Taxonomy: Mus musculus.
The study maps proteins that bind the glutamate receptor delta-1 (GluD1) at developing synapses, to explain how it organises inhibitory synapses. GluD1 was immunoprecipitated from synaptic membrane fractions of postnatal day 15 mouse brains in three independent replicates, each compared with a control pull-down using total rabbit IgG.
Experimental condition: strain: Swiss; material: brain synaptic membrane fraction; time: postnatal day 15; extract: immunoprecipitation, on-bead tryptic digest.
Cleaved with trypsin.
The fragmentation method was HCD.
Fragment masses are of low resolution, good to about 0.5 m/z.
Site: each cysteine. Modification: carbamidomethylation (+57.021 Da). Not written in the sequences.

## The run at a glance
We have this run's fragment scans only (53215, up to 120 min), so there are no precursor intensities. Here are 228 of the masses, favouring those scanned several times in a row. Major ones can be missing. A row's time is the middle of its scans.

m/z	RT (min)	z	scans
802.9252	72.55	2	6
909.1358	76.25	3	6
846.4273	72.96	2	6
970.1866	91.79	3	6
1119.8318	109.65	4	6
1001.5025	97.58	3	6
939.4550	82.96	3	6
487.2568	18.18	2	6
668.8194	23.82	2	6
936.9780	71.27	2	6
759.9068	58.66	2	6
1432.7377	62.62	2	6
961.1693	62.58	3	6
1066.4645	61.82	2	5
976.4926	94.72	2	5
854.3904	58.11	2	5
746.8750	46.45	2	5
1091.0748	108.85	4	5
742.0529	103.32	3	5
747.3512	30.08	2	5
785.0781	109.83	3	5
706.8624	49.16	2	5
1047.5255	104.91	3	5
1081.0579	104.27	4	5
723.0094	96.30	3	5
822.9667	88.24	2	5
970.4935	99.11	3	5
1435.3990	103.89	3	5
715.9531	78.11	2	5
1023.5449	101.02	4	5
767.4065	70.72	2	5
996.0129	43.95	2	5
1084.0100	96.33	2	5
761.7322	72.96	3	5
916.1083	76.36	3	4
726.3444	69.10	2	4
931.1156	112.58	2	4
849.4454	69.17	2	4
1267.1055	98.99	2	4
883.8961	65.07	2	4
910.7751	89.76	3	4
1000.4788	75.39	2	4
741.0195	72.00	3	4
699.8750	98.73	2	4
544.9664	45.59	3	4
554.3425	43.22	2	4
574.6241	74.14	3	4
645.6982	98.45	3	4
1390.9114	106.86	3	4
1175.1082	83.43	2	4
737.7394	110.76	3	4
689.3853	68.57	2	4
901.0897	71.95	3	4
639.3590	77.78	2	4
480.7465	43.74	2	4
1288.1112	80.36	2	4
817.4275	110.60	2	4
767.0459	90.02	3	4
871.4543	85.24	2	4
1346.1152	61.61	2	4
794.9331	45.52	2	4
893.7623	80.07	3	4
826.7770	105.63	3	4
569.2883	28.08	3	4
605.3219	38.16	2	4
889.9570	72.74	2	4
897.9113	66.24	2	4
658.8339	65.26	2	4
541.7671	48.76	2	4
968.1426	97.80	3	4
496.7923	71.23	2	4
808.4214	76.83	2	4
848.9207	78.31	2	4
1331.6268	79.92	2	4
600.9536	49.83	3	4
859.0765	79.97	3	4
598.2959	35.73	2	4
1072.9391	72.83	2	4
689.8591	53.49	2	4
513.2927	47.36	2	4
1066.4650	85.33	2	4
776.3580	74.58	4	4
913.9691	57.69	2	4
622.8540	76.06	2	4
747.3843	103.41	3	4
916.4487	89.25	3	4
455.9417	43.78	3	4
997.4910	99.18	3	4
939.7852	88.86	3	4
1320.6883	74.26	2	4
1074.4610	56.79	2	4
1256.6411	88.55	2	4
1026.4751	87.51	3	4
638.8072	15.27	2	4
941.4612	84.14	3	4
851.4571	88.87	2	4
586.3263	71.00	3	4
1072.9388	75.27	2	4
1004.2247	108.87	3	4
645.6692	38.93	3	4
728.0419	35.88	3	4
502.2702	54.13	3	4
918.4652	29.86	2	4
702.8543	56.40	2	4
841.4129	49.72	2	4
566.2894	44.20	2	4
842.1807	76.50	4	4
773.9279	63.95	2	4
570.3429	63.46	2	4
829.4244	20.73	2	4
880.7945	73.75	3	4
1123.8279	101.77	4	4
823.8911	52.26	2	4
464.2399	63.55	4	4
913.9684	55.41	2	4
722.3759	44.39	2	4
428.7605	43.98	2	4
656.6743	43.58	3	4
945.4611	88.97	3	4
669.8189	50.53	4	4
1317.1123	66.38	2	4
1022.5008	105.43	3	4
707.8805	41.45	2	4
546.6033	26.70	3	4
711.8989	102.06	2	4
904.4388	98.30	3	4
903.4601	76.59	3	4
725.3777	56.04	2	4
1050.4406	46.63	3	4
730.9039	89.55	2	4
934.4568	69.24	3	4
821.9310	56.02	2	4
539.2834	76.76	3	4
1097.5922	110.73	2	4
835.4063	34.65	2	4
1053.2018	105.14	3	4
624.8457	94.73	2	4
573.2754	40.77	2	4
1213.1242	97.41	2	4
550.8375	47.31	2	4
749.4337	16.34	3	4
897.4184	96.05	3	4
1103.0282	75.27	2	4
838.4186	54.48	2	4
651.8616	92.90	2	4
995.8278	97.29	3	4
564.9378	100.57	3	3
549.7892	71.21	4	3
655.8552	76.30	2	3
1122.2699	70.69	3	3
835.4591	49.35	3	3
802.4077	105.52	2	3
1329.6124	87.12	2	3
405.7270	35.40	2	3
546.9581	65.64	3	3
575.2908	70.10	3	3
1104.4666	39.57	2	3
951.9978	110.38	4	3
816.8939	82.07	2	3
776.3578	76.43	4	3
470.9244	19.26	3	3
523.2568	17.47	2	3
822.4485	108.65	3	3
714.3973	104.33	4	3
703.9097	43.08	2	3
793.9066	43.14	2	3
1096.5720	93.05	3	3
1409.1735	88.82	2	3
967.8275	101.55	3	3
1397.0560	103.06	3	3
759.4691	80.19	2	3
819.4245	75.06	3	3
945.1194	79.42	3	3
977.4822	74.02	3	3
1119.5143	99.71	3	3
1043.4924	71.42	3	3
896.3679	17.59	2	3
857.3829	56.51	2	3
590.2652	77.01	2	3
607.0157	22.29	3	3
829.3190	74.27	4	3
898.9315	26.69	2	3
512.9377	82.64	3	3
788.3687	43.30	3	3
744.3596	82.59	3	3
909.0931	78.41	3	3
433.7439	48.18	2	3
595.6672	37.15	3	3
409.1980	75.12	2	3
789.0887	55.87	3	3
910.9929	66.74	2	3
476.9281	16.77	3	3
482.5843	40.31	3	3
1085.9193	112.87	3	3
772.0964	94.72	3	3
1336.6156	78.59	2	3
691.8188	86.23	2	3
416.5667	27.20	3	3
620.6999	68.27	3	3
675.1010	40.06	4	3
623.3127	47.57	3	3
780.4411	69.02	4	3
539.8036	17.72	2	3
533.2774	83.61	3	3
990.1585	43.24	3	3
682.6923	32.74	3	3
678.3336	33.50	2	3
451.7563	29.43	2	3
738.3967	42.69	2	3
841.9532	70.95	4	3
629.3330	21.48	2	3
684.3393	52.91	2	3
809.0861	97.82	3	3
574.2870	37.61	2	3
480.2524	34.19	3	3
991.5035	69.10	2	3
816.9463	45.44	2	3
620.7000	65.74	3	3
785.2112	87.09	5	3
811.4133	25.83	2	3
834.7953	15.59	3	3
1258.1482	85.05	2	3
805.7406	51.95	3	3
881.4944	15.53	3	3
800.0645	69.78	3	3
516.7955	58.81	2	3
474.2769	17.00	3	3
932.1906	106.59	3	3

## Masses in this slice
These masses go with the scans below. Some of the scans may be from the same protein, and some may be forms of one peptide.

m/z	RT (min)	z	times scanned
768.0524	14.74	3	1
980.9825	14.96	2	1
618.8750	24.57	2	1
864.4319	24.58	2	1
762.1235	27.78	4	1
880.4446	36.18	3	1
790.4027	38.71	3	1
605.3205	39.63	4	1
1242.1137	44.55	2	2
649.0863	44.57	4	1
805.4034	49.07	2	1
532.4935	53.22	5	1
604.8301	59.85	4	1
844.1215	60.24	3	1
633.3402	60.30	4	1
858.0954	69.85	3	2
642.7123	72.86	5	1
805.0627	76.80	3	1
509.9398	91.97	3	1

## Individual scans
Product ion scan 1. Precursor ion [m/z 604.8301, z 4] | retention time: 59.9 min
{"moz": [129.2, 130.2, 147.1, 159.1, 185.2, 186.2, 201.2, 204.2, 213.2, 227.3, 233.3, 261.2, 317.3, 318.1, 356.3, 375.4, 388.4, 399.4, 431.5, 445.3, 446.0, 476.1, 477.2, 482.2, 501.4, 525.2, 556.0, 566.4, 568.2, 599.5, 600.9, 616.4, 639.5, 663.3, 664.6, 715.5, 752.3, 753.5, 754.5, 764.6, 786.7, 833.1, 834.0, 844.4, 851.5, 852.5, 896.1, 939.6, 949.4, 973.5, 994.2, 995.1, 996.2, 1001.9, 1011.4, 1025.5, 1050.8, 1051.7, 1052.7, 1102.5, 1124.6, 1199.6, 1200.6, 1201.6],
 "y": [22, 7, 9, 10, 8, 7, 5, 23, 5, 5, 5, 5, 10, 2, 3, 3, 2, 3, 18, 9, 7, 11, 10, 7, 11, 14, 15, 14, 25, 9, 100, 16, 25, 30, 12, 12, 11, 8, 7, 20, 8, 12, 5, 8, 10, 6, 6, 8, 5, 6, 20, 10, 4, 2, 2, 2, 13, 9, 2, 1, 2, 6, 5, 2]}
Peak labels: y_1 (147.1) | y_2 (204.2) | y_3 (317.3) | y_5 (501.4) | y_6 (616.4) | y_7 (715.5) | y_8 (844.4) | y_9 (973.5) | y_10 (1102.5) | y_11 (1199.6) | y_12^2 (664.6) | y_14^2 (764.6) | y_15^2 (833.1) | y_15^3 (556.0) | b_5 (566.4) | b_7^2 (445.3) | b_13^3 (525.2) | b_14^2 (851.5) | b_14^3 (568.2) | b_16^3 (639.5) | b_17^2 (994.2) | b_17^3 (663.3) | b_18^2 (1050.8) | y_6-NH3 (599.5) | a_1 or y_1-H2O (129.2) | immonium W (159.1) | y_11 13C (1200.6)
Best candidate: RPIAQWHSLKPEEEVDALLGK - 0.99

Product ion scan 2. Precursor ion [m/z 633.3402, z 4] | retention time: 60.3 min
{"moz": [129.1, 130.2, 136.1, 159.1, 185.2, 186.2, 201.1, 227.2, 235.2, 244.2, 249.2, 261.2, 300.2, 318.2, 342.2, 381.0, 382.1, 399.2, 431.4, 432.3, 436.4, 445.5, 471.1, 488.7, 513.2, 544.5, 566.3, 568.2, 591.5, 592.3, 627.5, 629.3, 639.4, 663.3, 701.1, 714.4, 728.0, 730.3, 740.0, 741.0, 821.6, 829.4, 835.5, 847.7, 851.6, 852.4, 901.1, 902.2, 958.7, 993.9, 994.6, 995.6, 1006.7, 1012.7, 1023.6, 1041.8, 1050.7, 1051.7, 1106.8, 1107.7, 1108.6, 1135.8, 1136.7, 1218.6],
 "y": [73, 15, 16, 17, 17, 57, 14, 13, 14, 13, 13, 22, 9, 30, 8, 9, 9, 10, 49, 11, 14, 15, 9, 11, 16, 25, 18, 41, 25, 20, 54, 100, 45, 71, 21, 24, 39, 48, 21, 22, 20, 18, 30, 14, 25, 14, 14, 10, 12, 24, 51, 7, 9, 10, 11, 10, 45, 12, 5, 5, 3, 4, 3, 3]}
Against scan 1, the neutral mass is about 114.04 Da heavier. Recurring here: scan 1's b_5, b_7^2, b_14^2, b_14^3, b_16^3, b_17^3 and b_18^2. Shifted by that mass: scan 1's y_1 to 261.2 (y_2 here), y_2 to 318.2 (y_3 here), y_3 to 431.4 (y_4 here), y_6 to 730.3 (y_7 here), y_7 to 829.4 (y_8 here).
Peak labels: y_2 (261.2) | y_3 (318.2) | y_4 (431.4) | y_5 (544.5) | y_7 (730.3) | y_8 (829.4) | y_15^2 (821.6) | b_5 (566.3) | b_7^2 (445.5) | b_14^2 (851.6) | b_14^3 (568.2) | b_15^2 (901.1) | b_16^3 (639.4) | b_17^3 (663.3) | b_18^2 (1050.7) | b_20^2 (1135.8) | y_2-NH3 (244.2) | y_3-H2O (300.2) | b_18-H2O^2 (1041.8) | a_1 (129.1) | y_9 or b_16^2 (958.7) | immonium W (159.1) | y_4 13C (432.3)
Best candidate: RPIAQWHSLKPEEEVDALLGKN - 0.99

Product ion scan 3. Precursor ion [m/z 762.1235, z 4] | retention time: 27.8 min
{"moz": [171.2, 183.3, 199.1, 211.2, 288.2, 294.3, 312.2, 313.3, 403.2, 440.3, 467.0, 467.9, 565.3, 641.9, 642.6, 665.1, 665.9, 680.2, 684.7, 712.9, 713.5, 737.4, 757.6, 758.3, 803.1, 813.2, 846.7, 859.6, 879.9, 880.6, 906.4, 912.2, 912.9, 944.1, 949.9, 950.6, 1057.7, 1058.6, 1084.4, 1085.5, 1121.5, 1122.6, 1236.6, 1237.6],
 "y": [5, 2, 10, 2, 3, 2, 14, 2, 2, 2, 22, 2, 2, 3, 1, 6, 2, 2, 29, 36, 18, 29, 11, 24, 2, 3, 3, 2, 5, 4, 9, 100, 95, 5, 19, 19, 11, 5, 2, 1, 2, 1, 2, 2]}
Peak labels: y_8^2 (467.0) | y_12^2 (665.1) | y_17^3 (641.9) | y_18^3 (680.2) | y_23^3 (879.9) | y_25^3 (949.9) | b_2 (199.1) | b_3 (312.2) | b_14^2 (803.1) | b_19^2 (1057.7) | a_2 (171.2) | y_24-H2O^3 or y_24-NH3^3 (906.4) | p-H2O^4 (757.6)
Best candidate: TPLPTVNERDTENHISHGDGRQEVTSR - 0.90

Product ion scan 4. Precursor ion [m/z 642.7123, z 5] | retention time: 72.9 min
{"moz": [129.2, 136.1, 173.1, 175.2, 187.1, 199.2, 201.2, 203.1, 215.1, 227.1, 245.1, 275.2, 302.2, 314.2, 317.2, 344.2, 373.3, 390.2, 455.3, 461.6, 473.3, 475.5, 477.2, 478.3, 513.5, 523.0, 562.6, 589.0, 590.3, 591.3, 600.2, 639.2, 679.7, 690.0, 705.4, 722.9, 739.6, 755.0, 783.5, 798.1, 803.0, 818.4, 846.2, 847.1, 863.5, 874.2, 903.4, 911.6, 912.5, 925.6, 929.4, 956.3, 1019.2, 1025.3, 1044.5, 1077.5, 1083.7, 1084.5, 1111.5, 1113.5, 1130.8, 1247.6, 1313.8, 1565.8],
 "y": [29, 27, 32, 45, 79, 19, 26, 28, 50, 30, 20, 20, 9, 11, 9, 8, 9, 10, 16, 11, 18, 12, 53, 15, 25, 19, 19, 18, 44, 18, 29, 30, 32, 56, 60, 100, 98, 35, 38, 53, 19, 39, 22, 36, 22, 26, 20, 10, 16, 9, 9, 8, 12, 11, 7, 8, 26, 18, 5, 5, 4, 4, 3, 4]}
Peak labels: y_2 (275.2) | y_3 (390.2) | y_4 (477.2) | y_5 (590.3) | y_6 (705.4) | y_7 (818.4) | y_9 (1044.5) | y_19^2 (1130.8) | b_13 (1565.8) | b_13^2 (783.5) | b_14^2 (847.1) | b_17^2 (1019.2) | b_17^3 (679.7) | b_18^2 (1083.7) | b_18^3 (722.9) | b_19^3 (755.0) | b_20^3 (798.1) | b_22^3 (874.2) | y_1-H2O (129.2) | y_3-NH3 (373.3) | y_6-H2O^2 (344.2) | y_8-H2O (929.4) | y_9^2 or b_13^3 (523.0) | p-H2O^5 (639.2) | y_4 13C (478.3) | y_5 13C (591.3)
Best candidate: DRWINAGHEEDELKPFVEPELDISDQK - 0.99

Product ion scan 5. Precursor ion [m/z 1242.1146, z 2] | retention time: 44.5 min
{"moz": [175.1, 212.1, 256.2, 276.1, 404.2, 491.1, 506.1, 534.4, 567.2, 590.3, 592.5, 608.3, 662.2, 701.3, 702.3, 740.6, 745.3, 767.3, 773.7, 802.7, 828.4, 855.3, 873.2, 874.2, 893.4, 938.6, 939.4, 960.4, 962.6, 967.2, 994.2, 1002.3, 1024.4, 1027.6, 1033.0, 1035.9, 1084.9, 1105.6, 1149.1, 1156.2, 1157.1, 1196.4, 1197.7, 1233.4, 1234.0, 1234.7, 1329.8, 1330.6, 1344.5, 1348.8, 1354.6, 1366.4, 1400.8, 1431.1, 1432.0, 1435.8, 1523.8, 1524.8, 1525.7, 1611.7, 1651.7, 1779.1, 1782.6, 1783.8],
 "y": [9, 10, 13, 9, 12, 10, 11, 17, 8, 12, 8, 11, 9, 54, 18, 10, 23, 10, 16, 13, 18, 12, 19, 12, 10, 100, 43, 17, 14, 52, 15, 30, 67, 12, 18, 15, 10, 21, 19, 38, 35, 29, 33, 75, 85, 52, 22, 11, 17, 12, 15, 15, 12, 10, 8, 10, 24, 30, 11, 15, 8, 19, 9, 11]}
Peak labels: y_1 (175.1) | y_2 (276.1) | y_3 (404.2) | y_4 (491.1) | y_6 (701.3) | y_9 (1002.3) | y_14 (1523.8) | y_18^2 (938.6) | y_19^2 (967.2) | y_20^2 (1024.4) | y_21^2 (1105.6) | y_22^2 (1156.2) | b_6 (608.3) | b_10 (960.4) | b_14 (1344.5) | b_18 (1782.6) | b_6-H2O (590.3) | b_9-H2O (855.3) | b_9 or y_8 (873.2) | p-H2O^2 (1233.4) | p-NH3^2 (1234.0) | y_6 13C (702.3)
Best candidate: TATYNGPPASPSLSHEATPLSQTR - 0.99

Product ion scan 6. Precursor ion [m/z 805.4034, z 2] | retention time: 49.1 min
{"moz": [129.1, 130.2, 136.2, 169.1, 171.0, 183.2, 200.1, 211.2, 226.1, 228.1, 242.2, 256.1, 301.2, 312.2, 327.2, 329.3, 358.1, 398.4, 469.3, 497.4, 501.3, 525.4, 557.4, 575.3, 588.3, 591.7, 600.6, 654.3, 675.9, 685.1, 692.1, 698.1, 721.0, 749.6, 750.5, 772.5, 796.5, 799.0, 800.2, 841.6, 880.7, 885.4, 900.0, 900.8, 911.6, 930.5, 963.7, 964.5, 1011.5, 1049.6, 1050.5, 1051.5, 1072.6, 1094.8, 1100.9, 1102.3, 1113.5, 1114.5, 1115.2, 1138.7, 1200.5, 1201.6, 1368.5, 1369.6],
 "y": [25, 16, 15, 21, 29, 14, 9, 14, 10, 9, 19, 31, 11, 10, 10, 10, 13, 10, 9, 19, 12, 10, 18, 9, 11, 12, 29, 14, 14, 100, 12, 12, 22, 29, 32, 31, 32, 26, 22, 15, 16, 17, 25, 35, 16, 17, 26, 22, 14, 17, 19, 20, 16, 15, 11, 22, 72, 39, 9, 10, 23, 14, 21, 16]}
Peak labels: y_3 (358.1) | y_8 (772.5) | y_9 (885.4) | y_11 (1113.5) | y_11^2 (557.4) | y_12 (1200.5) | y_14 (1368.5) | y_14^2 (685.1) | b_2 (171.0) | b_3 (242.2) | b_6 (497.4) | b_13 (1138.7) | y_1-H2O (129.1) | a_6 (469.3) | p-H2O^2 (796.5) | y_11 13C (1114.5) | y_12 13C (1201.6) | y_14 13C (1369.6)
Best candidate: GIAPASPMLGN(deam)AGNPNK - 0.65 / GIAPASPMLGNAGN(deam)PNK - 0.25
The fragments leave the site open.

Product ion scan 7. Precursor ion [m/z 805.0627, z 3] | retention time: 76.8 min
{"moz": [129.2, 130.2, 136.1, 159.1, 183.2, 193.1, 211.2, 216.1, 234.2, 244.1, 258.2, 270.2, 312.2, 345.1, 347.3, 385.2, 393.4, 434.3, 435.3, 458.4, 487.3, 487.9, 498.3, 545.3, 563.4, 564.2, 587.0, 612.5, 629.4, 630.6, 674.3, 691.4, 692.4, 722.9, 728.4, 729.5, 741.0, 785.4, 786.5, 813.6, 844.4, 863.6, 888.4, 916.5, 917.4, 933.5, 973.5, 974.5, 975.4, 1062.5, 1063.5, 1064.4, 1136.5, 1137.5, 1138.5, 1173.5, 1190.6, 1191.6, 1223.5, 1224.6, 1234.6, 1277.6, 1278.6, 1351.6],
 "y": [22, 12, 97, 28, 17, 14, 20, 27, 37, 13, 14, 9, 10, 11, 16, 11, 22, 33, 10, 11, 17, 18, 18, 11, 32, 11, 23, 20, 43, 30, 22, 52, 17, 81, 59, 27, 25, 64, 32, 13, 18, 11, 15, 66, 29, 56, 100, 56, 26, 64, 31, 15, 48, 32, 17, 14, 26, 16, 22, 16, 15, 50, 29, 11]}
Peak labels: y_2 (234.2) | y_3 (347.3) | y_4 (434.3) | y_5 (563.4) | y_6 (691.4) | y_8 (933.5) | y_9 (1062.5) | y_10 (1190.6) | y_11 (1277.6) | b_2 (270.2) | b_3 (385.2) | b_3^2 (193.1) | b_4 (498.3) | b_5 (629.4) | b_6 (728.4) | b_7 (785.4) | b_7^2 (393.4) | b_8 (916.5) | b_9 (973.5) | b_9^2 (487.3) | b_10 (1136.5) | b_11 (1223.5) | b_11^2 (612.5) | b_12 (1351.6) | b_13^2 (741.0) | y_2-H2O (216.1) | y_5-H2O (545.3) | y_6-NH3 (674.3) | y_10-NH3 (1173.5) | y_10-H2O^2 (587.0) | a_1 or y_1-H2O (129.2) | immonium Y (136.1) | y_4 13C (435.3) | y_5 13C (564.2) | y_6 13C (692.4) | b_6 13C (729.5) | b_7 13C (786.5) | b_8 13C (917.4) | b_9 13C (974.5) | y_9 13C (1063.5) | b_10 13C (1137.5) | y_10 13C (1191.6) | b_11 13C (1224.6) | y_11 13C (1278.6)
Best candidate: RIDIMVGMGYSQEEIQESLSK - 0.99

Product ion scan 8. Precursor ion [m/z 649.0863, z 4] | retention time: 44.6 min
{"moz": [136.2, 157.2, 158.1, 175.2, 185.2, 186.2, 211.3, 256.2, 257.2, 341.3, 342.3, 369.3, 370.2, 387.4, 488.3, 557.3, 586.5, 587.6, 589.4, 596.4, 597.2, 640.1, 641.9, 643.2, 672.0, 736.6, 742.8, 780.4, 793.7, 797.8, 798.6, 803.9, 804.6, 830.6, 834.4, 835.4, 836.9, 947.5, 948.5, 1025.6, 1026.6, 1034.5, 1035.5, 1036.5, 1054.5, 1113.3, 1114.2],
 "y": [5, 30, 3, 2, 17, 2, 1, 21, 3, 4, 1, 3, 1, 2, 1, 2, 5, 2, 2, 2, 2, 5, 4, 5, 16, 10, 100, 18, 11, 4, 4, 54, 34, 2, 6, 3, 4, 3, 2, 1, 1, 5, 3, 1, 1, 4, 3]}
Peak labels: y_1 (175.2) | y_4 (488.3) | y_5 (589.4) | y_8 (834.4) | y_9 (947.5) | y_10 (1034.5) | y_11^2 (586.5) | y_21^2 (1113.3) | y_21^3 (742.8) | y_23^3 (803.9) | b_2 (185.2) | b_3 (256.2) | b_4 (369.3) | b_15^2 (780.4) | y_6-NH3 (643.2) | a_4 (341.3) | a_2 or y_1-H2O (157.2) | y_19^3 or y_13-NH3^2 (672.0) | b_22^3 or y_21-H2O^3 (736.6) | b_4 13C (370.2) | y_8 13C (835.4) | y_9 13C (948.5) | y_10 13C (1035.5)
Best candidate: AIAIPDERTPVASTHSISSATTPDR - 0.99

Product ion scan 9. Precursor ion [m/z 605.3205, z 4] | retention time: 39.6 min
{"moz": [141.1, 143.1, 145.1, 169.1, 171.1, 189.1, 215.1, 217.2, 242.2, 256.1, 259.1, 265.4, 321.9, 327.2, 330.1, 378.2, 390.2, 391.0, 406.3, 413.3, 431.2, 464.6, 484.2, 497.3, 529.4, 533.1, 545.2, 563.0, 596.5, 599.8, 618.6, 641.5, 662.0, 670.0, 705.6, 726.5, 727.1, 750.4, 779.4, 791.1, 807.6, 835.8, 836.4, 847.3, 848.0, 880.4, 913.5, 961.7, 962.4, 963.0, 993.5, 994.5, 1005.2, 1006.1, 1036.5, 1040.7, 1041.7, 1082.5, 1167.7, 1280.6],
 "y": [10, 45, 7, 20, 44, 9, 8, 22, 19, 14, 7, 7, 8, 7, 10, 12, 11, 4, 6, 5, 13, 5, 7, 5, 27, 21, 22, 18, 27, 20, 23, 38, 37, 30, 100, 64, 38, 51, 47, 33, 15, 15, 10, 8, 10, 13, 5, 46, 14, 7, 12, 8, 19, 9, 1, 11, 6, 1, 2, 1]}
Peak labels: y_4 (529.4) | y_4^2 (265.4) | y_5^2 (321.9) | y_10 (1167.7) | y_12^2 (670.0) | y_13^2 (705.6) | y_15^2 (791.1) | y_16^2 (847.3) | y_18^2 (961.7) | y_19^2 (1005.2) | y_20^2 (1040.7) | y_21^3 (726.5) | y_22^3 (750.4) | b_2 (171.1) | b_3 (242.2) | b_6 (497.3) | a_2 (143.1) | y_18^3 or y_11^2 (641.5) | b_19-NH3^2 or b_19-H2O^2 (880.4)
Best candidate: GIAPASPMLGNAGNPNKADIPERK - 0.99

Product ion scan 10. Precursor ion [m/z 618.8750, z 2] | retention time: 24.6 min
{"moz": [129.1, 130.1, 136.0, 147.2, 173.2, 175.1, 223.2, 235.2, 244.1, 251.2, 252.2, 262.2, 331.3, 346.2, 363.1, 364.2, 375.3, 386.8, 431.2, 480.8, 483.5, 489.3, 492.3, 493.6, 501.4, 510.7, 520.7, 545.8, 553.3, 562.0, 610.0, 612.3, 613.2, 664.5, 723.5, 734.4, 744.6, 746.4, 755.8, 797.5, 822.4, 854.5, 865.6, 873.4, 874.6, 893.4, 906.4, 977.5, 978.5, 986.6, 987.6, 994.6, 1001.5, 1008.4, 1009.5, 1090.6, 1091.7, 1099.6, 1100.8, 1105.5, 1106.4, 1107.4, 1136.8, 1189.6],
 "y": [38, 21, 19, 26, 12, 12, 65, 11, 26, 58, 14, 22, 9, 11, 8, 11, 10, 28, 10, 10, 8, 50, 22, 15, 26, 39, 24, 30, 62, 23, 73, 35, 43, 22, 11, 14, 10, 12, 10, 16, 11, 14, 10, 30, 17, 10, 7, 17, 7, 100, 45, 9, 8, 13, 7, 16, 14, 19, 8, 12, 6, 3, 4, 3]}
Peak labels: y_1 (147.2) | y_3 (331.3) | y_7^2 (386.8) | y_8 (873.4) | y_9 (986.6) | y_10 (1099.6) | b_2 (251.2) | b_3 (364.2) | b_8 (906.4) | b_9 (977.5) | b_9^2 (489.3) | b_10 (1090.6) | b_10^2 (545.8) | y_1-H2O (129.1) | b_3-H2O (346.2) | a_2 (223.2) | p-H2O^2 (610.0) | y_8 13C (874.6) | b_9 13C (978.5) | y_9 13C (987.6) | b_10 13C (1091.7) | y_10 13C (1100.8)
Best candidate: HILTGREVAIK - 0.99

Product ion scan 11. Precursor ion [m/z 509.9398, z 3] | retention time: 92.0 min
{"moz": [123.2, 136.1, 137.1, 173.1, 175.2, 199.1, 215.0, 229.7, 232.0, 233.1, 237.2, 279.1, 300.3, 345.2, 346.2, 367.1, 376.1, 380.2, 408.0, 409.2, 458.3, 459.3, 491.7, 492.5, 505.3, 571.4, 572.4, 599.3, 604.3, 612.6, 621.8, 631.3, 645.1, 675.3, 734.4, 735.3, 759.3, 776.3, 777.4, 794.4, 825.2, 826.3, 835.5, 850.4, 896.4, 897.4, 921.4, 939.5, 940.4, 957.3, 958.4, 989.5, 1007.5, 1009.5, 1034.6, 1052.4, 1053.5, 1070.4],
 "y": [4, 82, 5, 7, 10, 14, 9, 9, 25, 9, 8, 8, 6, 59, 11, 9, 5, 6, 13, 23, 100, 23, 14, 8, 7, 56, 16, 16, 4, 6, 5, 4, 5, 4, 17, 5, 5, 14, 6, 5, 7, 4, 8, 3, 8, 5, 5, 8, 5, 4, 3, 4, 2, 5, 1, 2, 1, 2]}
Peak labels: y_1 (175.2) | y_2 (232.0) | y_3 (345.2) | y_3^2 (173.1) | y_4 (458.3) | y_4^2 (229.7) | y_5 (571.4) | y_6 (734.4) | y_7 (835.5) | y_9 (1007.5) | b_2 (279.1) | b_3 (408.0) | b_7 (794.4) | b_8 (957.3) | b_9 (1070.4) | y_2-NH3 (215.0) | y_7-H2O^2 (409.2) | y_9-H2O (989.5) | b_5-H2O (604.3) | b_6-H2O (675.3) | b_7-H2O (776.3) | b_9-H2O (1052.4) | a_3 (380.2) | immonium Y (136.1) | y_4 13C (459.3) | y_5 13C (572.4) | y_6 13C (735.3) | b_7-H2O 13C (777.4) | b_8 13C (958.4) | b_9-H2O 13C (1053.5)
Best candidate: YDEITATYLLLGR - 0.99

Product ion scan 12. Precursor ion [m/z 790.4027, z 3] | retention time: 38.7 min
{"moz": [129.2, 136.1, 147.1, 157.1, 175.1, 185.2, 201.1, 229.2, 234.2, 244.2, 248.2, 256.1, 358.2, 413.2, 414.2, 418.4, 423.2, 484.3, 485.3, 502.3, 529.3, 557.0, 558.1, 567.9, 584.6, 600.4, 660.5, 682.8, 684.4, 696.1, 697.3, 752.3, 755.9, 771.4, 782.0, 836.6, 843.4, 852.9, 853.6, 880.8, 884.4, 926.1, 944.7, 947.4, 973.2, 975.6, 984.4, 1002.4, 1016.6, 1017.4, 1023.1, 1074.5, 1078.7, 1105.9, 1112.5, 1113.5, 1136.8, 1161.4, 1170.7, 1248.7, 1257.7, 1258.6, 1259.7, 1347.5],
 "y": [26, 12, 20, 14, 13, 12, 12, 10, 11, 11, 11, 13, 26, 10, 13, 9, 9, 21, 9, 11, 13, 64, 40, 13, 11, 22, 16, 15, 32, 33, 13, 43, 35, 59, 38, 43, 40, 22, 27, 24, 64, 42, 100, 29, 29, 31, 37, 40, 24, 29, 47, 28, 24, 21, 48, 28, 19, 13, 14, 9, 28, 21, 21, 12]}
Peak labels: y_1 (147.1) | y_3 (358.2) | y_5 (529.3) | y_8 (771.4) | y_9 (884.4) | y_11 (1112.5) | y_11^2 (557.0) | y_14^2 (684.4) | y_20^2 (926.1) | y_21^2 (975.6) | b_2 (175.1) | b_12 (1002.4) | b_14 (1170.7) | b_15 (1257.7) | y_1-H2O (129.2) | b_2-H2O (157.1) | b_12-H2O (984.4) | y_2-NH3 or b_3-H2O (244.2) | y_6 or y_12^2 (600.4) | y_11 13C (1113.5) | b_15 13C (1258.6)
Best candidate: SSSSAVGGKGIAPASPMLGNAGNPNK - 0.90

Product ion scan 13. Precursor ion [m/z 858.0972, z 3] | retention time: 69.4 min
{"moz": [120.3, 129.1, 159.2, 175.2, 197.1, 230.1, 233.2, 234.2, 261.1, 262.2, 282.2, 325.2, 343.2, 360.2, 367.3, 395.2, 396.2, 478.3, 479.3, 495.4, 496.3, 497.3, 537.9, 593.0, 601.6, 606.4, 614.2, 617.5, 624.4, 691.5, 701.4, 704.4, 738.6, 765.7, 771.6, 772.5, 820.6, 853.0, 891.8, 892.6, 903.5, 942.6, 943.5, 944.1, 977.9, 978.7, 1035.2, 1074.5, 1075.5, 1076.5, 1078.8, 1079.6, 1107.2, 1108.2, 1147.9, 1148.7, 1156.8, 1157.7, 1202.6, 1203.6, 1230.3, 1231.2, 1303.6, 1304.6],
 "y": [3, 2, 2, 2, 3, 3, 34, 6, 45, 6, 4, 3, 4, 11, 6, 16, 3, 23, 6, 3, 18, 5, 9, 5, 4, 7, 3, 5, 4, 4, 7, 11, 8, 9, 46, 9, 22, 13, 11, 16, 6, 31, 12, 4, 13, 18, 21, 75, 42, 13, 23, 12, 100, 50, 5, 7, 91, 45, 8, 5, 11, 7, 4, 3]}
Peak labels: y_1 (175.2) | y_6 (701.4) | y_8 (903.5) | y_15^2 (891.8) | y_16^2 (942.6) | y_17^2 (977.9) | y_18^2 (1035.2) | y_19^2 (1078.8) | y_20^2 (1107.2) | y_20^3 (738.6) | y_21^2 (1156.8) | y_21^3 (771.6) | y_22^2 (1230.3) | y_22^3 (820.6) | b_2 (261.1) | b_3 (360.2) | a_2 (233.2) | y_21-H2O^3 or y_21-NH3^3 (765.7) | immonium W (159.2)
Best candidate: IFVGSNATGTELRHWSDMLANPR - 0.98

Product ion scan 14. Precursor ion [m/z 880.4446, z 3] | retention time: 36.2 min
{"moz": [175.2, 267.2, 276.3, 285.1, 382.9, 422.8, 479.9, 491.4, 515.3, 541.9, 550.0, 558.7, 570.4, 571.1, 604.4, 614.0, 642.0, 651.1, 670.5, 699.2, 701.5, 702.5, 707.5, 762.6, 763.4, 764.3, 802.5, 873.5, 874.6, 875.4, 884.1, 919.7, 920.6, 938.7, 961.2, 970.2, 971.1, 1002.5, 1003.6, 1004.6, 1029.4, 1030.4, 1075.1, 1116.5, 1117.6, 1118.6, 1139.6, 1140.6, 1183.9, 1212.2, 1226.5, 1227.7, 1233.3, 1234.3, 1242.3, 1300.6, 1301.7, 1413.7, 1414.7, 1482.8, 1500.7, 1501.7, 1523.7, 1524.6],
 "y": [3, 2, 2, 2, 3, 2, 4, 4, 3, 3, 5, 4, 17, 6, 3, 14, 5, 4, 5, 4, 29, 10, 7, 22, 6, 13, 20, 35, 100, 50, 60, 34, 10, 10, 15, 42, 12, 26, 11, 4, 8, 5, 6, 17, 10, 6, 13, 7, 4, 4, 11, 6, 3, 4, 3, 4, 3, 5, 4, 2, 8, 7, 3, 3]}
Relative to scan 5, this peptide measures about 156.10 Da heavier. Shared peaks include scan 5's y_1, y_2, y_4, y_6, y_9, y_14 and y_18^2. Shifted by that mass: scan 5's b_6 to 764.3 (b_7 here), b_10 to 1116.5 (b_11 here), b_14 to 1500.7 (b_15 here).
Peak labels: y_1 (175.2) | y_2 (276.3) | y_4 (491.4) | y_5 (604.4) | y_6 (701.5) | y_7 (802.5) | y_8 (873.5) | y_9 (1002.5) | y_10 (1139.6) | y_10^2 (570.4) | y_11 (1226.5) | y_11^2 (614.0) | y_12^2 (670.5) | y_14 (1523.7) | y_14^2 (762.6) | y_18^2 (938.7) | y_24^2 (1242.3) | b_7 (764.3) | b_7^2 (382.9) | b_9^2 (479.9) | b_10 (1029.4) | b_10^2 (515.3) | b_11 (1116.5) | b_11^2 (558.7) | b_13 (1300.6) | b_14 (1413.7) | b_15 (1500.7) | b_17^2 (884.1) | b_18^2 (919.7) | b_19^2 (970.2) | b_21^2 (1075.1) | b_15-H2O (1482.8) | b_19-H2O^2 (961.2) | p-H2O^3 (874.6) | y_6 13C (702.5) | y_9 13C (1003.6) | b_10 13C (1030.4) | b_11 13C (1117.6) | y_10 13C (1140.6) | y_11 13C (1227.7) | b_13 13C (1301.7) | b_14 13C (1414.7) | b_15 13C (1501.7) | y_14 13C (1524.6)
Best candidate: RTATYNGPPASPSLSHEATPLSQTR - 0.99

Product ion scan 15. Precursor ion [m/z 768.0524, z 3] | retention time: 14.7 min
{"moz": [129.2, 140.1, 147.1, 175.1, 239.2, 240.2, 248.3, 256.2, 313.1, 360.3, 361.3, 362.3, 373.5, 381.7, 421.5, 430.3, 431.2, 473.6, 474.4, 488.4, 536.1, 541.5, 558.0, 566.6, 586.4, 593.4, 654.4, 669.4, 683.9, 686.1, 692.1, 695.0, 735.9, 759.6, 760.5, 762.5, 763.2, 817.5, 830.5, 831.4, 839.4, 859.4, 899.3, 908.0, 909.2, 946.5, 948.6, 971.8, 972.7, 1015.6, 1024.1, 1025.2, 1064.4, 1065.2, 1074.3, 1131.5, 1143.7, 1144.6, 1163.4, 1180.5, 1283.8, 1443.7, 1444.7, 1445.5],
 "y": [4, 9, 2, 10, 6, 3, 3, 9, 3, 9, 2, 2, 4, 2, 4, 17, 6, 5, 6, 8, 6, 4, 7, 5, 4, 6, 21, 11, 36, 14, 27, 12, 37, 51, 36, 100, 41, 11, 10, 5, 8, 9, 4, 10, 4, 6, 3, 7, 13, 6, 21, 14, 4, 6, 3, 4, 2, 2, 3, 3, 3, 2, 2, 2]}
Peak labels: y_1 (175.1) | y_3 (360.3) | y_4 (488.4) | y_6 (762.5) | y_7 (859.4) | y_7^2 (430.3) | y_8 (946.5) | y_10 (1131.5) | y_10^2 (566.6) | y_15^2 (817.5) | y_19^2 (1024.1) | b_2 (256.2) | b_6 (669.4) | b_11^2 (586.4) | b_14 (1443.7) | b_16^2 (839.4) | b_17^2 (908.0) | b_2-NH3 (239.2) | b_16-H2O^2 (830.5) | y_3 13C (361.3)
Best candidate: VRPNSDLSNSTGQSPHHKGQR - 0.99

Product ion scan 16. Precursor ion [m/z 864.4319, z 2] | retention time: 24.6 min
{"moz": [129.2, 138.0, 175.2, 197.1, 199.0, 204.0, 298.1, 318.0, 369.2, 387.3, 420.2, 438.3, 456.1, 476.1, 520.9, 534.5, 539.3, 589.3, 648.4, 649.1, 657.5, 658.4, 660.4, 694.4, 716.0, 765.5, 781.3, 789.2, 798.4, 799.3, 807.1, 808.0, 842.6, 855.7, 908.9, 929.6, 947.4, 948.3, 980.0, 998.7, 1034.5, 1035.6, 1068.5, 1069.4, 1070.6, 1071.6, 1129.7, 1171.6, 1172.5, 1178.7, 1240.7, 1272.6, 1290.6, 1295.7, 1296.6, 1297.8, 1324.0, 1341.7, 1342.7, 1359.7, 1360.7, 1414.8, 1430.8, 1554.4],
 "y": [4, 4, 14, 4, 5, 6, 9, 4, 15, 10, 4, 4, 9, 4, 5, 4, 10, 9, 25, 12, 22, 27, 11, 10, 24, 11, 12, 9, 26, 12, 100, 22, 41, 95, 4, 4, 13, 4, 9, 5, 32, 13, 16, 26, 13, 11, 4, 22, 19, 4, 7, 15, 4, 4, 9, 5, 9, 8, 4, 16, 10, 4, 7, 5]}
Compared with scan 8, this peptide measures about 865.47 Da lighter. Recurring here: that scan's y_1, y_5, y_9 and y_10.
Peak labels: y_1 (175.2) | y_3 (387.3) | y_5 (589.3) | y_6 (660.4) | y_9 (947.4) | y_10 (1034.5) | y_11 (1171.6) | y_12 (1272.6) | y_13 (1359.7) | y_14 (1430.8) | y_14^2 (716.0) | y_15^2 (765.5) | b_2 (199.0) | b_3 (298.1) | b_4 (369.2) | b_5 (456.1) | b_7 (694.4) | b_8 (781.3) | b_11 (1068.5) | b_13 (1240.7) | b_14 (1341.7) | y_9-H2O (929.6) | b_5-H2O (438.3) | b_6-H2O (539.3) | p-H2O^2 (855.7) | y_9 13C (948.3) | y_10 13C (1035.6) | y_11 13C (1172.5) | y_13 13C (1360.7)
Best candidate: TPVASTHSISSATTPDR - 0.99

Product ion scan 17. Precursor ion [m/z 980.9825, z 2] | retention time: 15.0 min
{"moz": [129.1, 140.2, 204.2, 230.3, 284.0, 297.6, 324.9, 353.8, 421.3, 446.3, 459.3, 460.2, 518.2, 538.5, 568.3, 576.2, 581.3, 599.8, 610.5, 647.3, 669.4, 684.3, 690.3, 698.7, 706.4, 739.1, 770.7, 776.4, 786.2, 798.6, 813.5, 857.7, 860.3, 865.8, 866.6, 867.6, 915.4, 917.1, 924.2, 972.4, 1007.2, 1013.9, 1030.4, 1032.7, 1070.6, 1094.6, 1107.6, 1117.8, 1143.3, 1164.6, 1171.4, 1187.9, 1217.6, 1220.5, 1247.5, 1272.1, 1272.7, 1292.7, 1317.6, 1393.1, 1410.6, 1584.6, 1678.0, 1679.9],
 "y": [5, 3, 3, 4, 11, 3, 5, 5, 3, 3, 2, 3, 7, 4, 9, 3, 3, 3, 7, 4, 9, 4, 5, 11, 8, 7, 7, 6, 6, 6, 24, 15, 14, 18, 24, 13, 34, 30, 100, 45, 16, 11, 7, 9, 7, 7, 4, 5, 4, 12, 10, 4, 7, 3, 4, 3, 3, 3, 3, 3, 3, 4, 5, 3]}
Compared with scan 15, this peptide measures about 341.18 Da lighter. Shared peaks include that scan's b_6. Shifted by that mass: scan 15's y_6 to 421.3 (y_3 here), y_7 to 518.2 (y_4 here).
Peak labels: y_2 (284.0) | y_3 (421.3) | y_4 (518.2) | y_12 (1292.7) | b_6 (669.4) | b_10 (1070.6) | b_11 (1171.4) | y_1-H2O (129.1)
Best candidate: VRPNSDLSNSTGQSPHHK - 0.90

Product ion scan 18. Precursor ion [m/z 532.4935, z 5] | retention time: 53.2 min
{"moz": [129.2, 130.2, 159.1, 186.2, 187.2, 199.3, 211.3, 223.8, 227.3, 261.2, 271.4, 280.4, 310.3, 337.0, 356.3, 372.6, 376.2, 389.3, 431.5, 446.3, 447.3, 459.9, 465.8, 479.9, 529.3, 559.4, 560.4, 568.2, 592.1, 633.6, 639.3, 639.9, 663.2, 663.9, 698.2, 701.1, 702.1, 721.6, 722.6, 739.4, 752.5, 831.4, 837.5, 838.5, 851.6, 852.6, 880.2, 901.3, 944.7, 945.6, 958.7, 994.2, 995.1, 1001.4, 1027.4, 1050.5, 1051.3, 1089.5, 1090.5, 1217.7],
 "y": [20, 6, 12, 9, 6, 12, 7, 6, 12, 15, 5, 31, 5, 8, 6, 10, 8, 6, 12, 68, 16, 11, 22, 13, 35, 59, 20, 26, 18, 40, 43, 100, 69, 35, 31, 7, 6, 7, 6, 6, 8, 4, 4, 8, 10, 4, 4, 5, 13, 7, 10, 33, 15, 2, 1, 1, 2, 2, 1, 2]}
Compared with scan 2, the neutral mass is about 128.10 Da heavier. Shared peaks include that scan's b_14^2, b_14^3, b_15^2 and b_17^3. Moved by the same mass: scan 2's y_2 to 389.3 (y_3 here), y_3 to 446.3 (y_4 here), y_4 to 559.4 (y_5 here).
Peak labels: y_2 (261.2) | y_3 (389.3) | y_4 (446.3) | y_4^2 (223.8) | y_5 (559.4) | y_5^2 (280.4) | y_6^2 (337.0) | y_7^2 (372.6) | y_13^2 (721.6) | b_6 (752.5) | b_9 (1089.5) | b_10 (1217.7) | b_14^2 (851.6) | b_14^3 (568.2) | b_15^2 (901.3) | b_16^2 (958.7) | b_17^2 (994.2) | b_17^3 (663.2) | y_12-H2O^2 (663.9) | a_1 or y_1-H2O (129.2) | p-H2O^5 (529.3) | immonium W (159.1) | y_4 13C (447.3) | y_5 13C (560.4) | b_9 13C (1090.5)
Best candidate: RPIAQWHSLKPEEEVDALLGKNK - 0.99

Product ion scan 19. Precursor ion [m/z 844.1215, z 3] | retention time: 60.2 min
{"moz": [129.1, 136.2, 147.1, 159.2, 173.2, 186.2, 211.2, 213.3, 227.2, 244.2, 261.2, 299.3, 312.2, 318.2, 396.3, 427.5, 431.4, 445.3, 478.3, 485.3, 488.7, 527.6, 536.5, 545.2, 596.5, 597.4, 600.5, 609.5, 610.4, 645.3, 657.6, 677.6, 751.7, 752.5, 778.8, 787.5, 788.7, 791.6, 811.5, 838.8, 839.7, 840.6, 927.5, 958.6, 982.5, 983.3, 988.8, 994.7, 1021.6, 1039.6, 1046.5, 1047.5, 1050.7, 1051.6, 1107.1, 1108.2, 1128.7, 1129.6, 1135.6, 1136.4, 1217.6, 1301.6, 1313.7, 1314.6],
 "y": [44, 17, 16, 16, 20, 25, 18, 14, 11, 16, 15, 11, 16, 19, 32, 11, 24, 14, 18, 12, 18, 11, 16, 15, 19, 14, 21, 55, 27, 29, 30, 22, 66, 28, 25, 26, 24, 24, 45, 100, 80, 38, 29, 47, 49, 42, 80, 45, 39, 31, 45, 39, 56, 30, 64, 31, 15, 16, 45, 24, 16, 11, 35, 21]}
Same neutral mass as scan 2, at another charge and at about the same time. Shared peaks include scan 2's b_7^2, b_18^2, b_20^2, y_2, y_3 and y_4.
Peak labels: y_2 (261.2) | y_3 (318.2) | y_4 (431.4) | y_12 (1313.7) | y_12^2 (657.6) | b_7^2 (445.3) | b_8^2 (488.7) | b_9^2 (545.2) | b_10 (1217.6) | b_18^2 (1050.7) | b_19^2 (1107.1) | b_20^2 (1135.6) | y_2-NH3 (244.2) | a_1 (129.1) | y_9 or b_16^2 (958.6) | immonium W (159.2)
Best candidate: RPIAQWHSLKPEEEVDALLGKN - 0.99

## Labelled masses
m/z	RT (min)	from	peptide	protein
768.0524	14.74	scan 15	VRPNSDLSNSTGQSPHHKGQR	Mark3
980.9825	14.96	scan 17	VRPNSDLSNSTGQSPHHK	Mark3
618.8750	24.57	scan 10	HILTGREVAIK	Mark3 (or a close relative)
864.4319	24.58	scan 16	TPVASTHSISSATTPDR	Mark3
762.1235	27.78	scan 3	TPLPTVNERDTENHISHGDGRQEVTSR	Mark3
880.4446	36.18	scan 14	RTATYNGPPASPSLSHEATPLSQTR	Mark3
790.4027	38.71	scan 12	SSSSAVGGKGIAPASPMLGNAGNPNK	Mark3
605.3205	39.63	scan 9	GIAPASPMLGNAGNPNKADIPERK	Mark3
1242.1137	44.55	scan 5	TATYNGPPASPSLSHEATPLSQTR	Mark3
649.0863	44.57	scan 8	AIAIPDERTPVASTHSISSATTPDR	a variant or close relative of Mark3
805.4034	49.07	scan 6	GIAPASPMLGN(deam)AGNPNK (site uncertain)	Mark3
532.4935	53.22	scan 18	RPIAQWHSLKPEEEVDALLGKNK	Syt2
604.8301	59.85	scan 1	RPIAQWHSLKPEEEVDALLGK	Syt2
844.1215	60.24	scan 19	RPIAQWHSLKPEEEVDALLGKN	Syt2
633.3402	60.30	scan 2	RPIAQWHSLKPEEEVDALLGKN	Syt2
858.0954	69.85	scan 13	IFVGSNATGTELRHWSDMLANPR	Syt2
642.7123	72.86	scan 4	DRWINAGHEEDELKPFVEPELDISDQK	Mark3
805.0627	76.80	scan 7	RIDIMVGMGYSQEEIQESLSK	Mark3
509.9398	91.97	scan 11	YDEITATYLLLGR	Mark3

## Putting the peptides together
- Scans 1, 2, 13, 18 and 19: 4 peptides of Synaptotagmin-2 (Syt2, P46097). These scans cover residues 377-422 of its 422 residues.
- Scans 3, 4, 5, 6, 7, 8, 9, 10, 11, 12, 14, 15, 16 and 17: 14 peptides of MAP/microtubule affinity-regulating kinase 3 (Mark3, Q03141) or of its close relatives.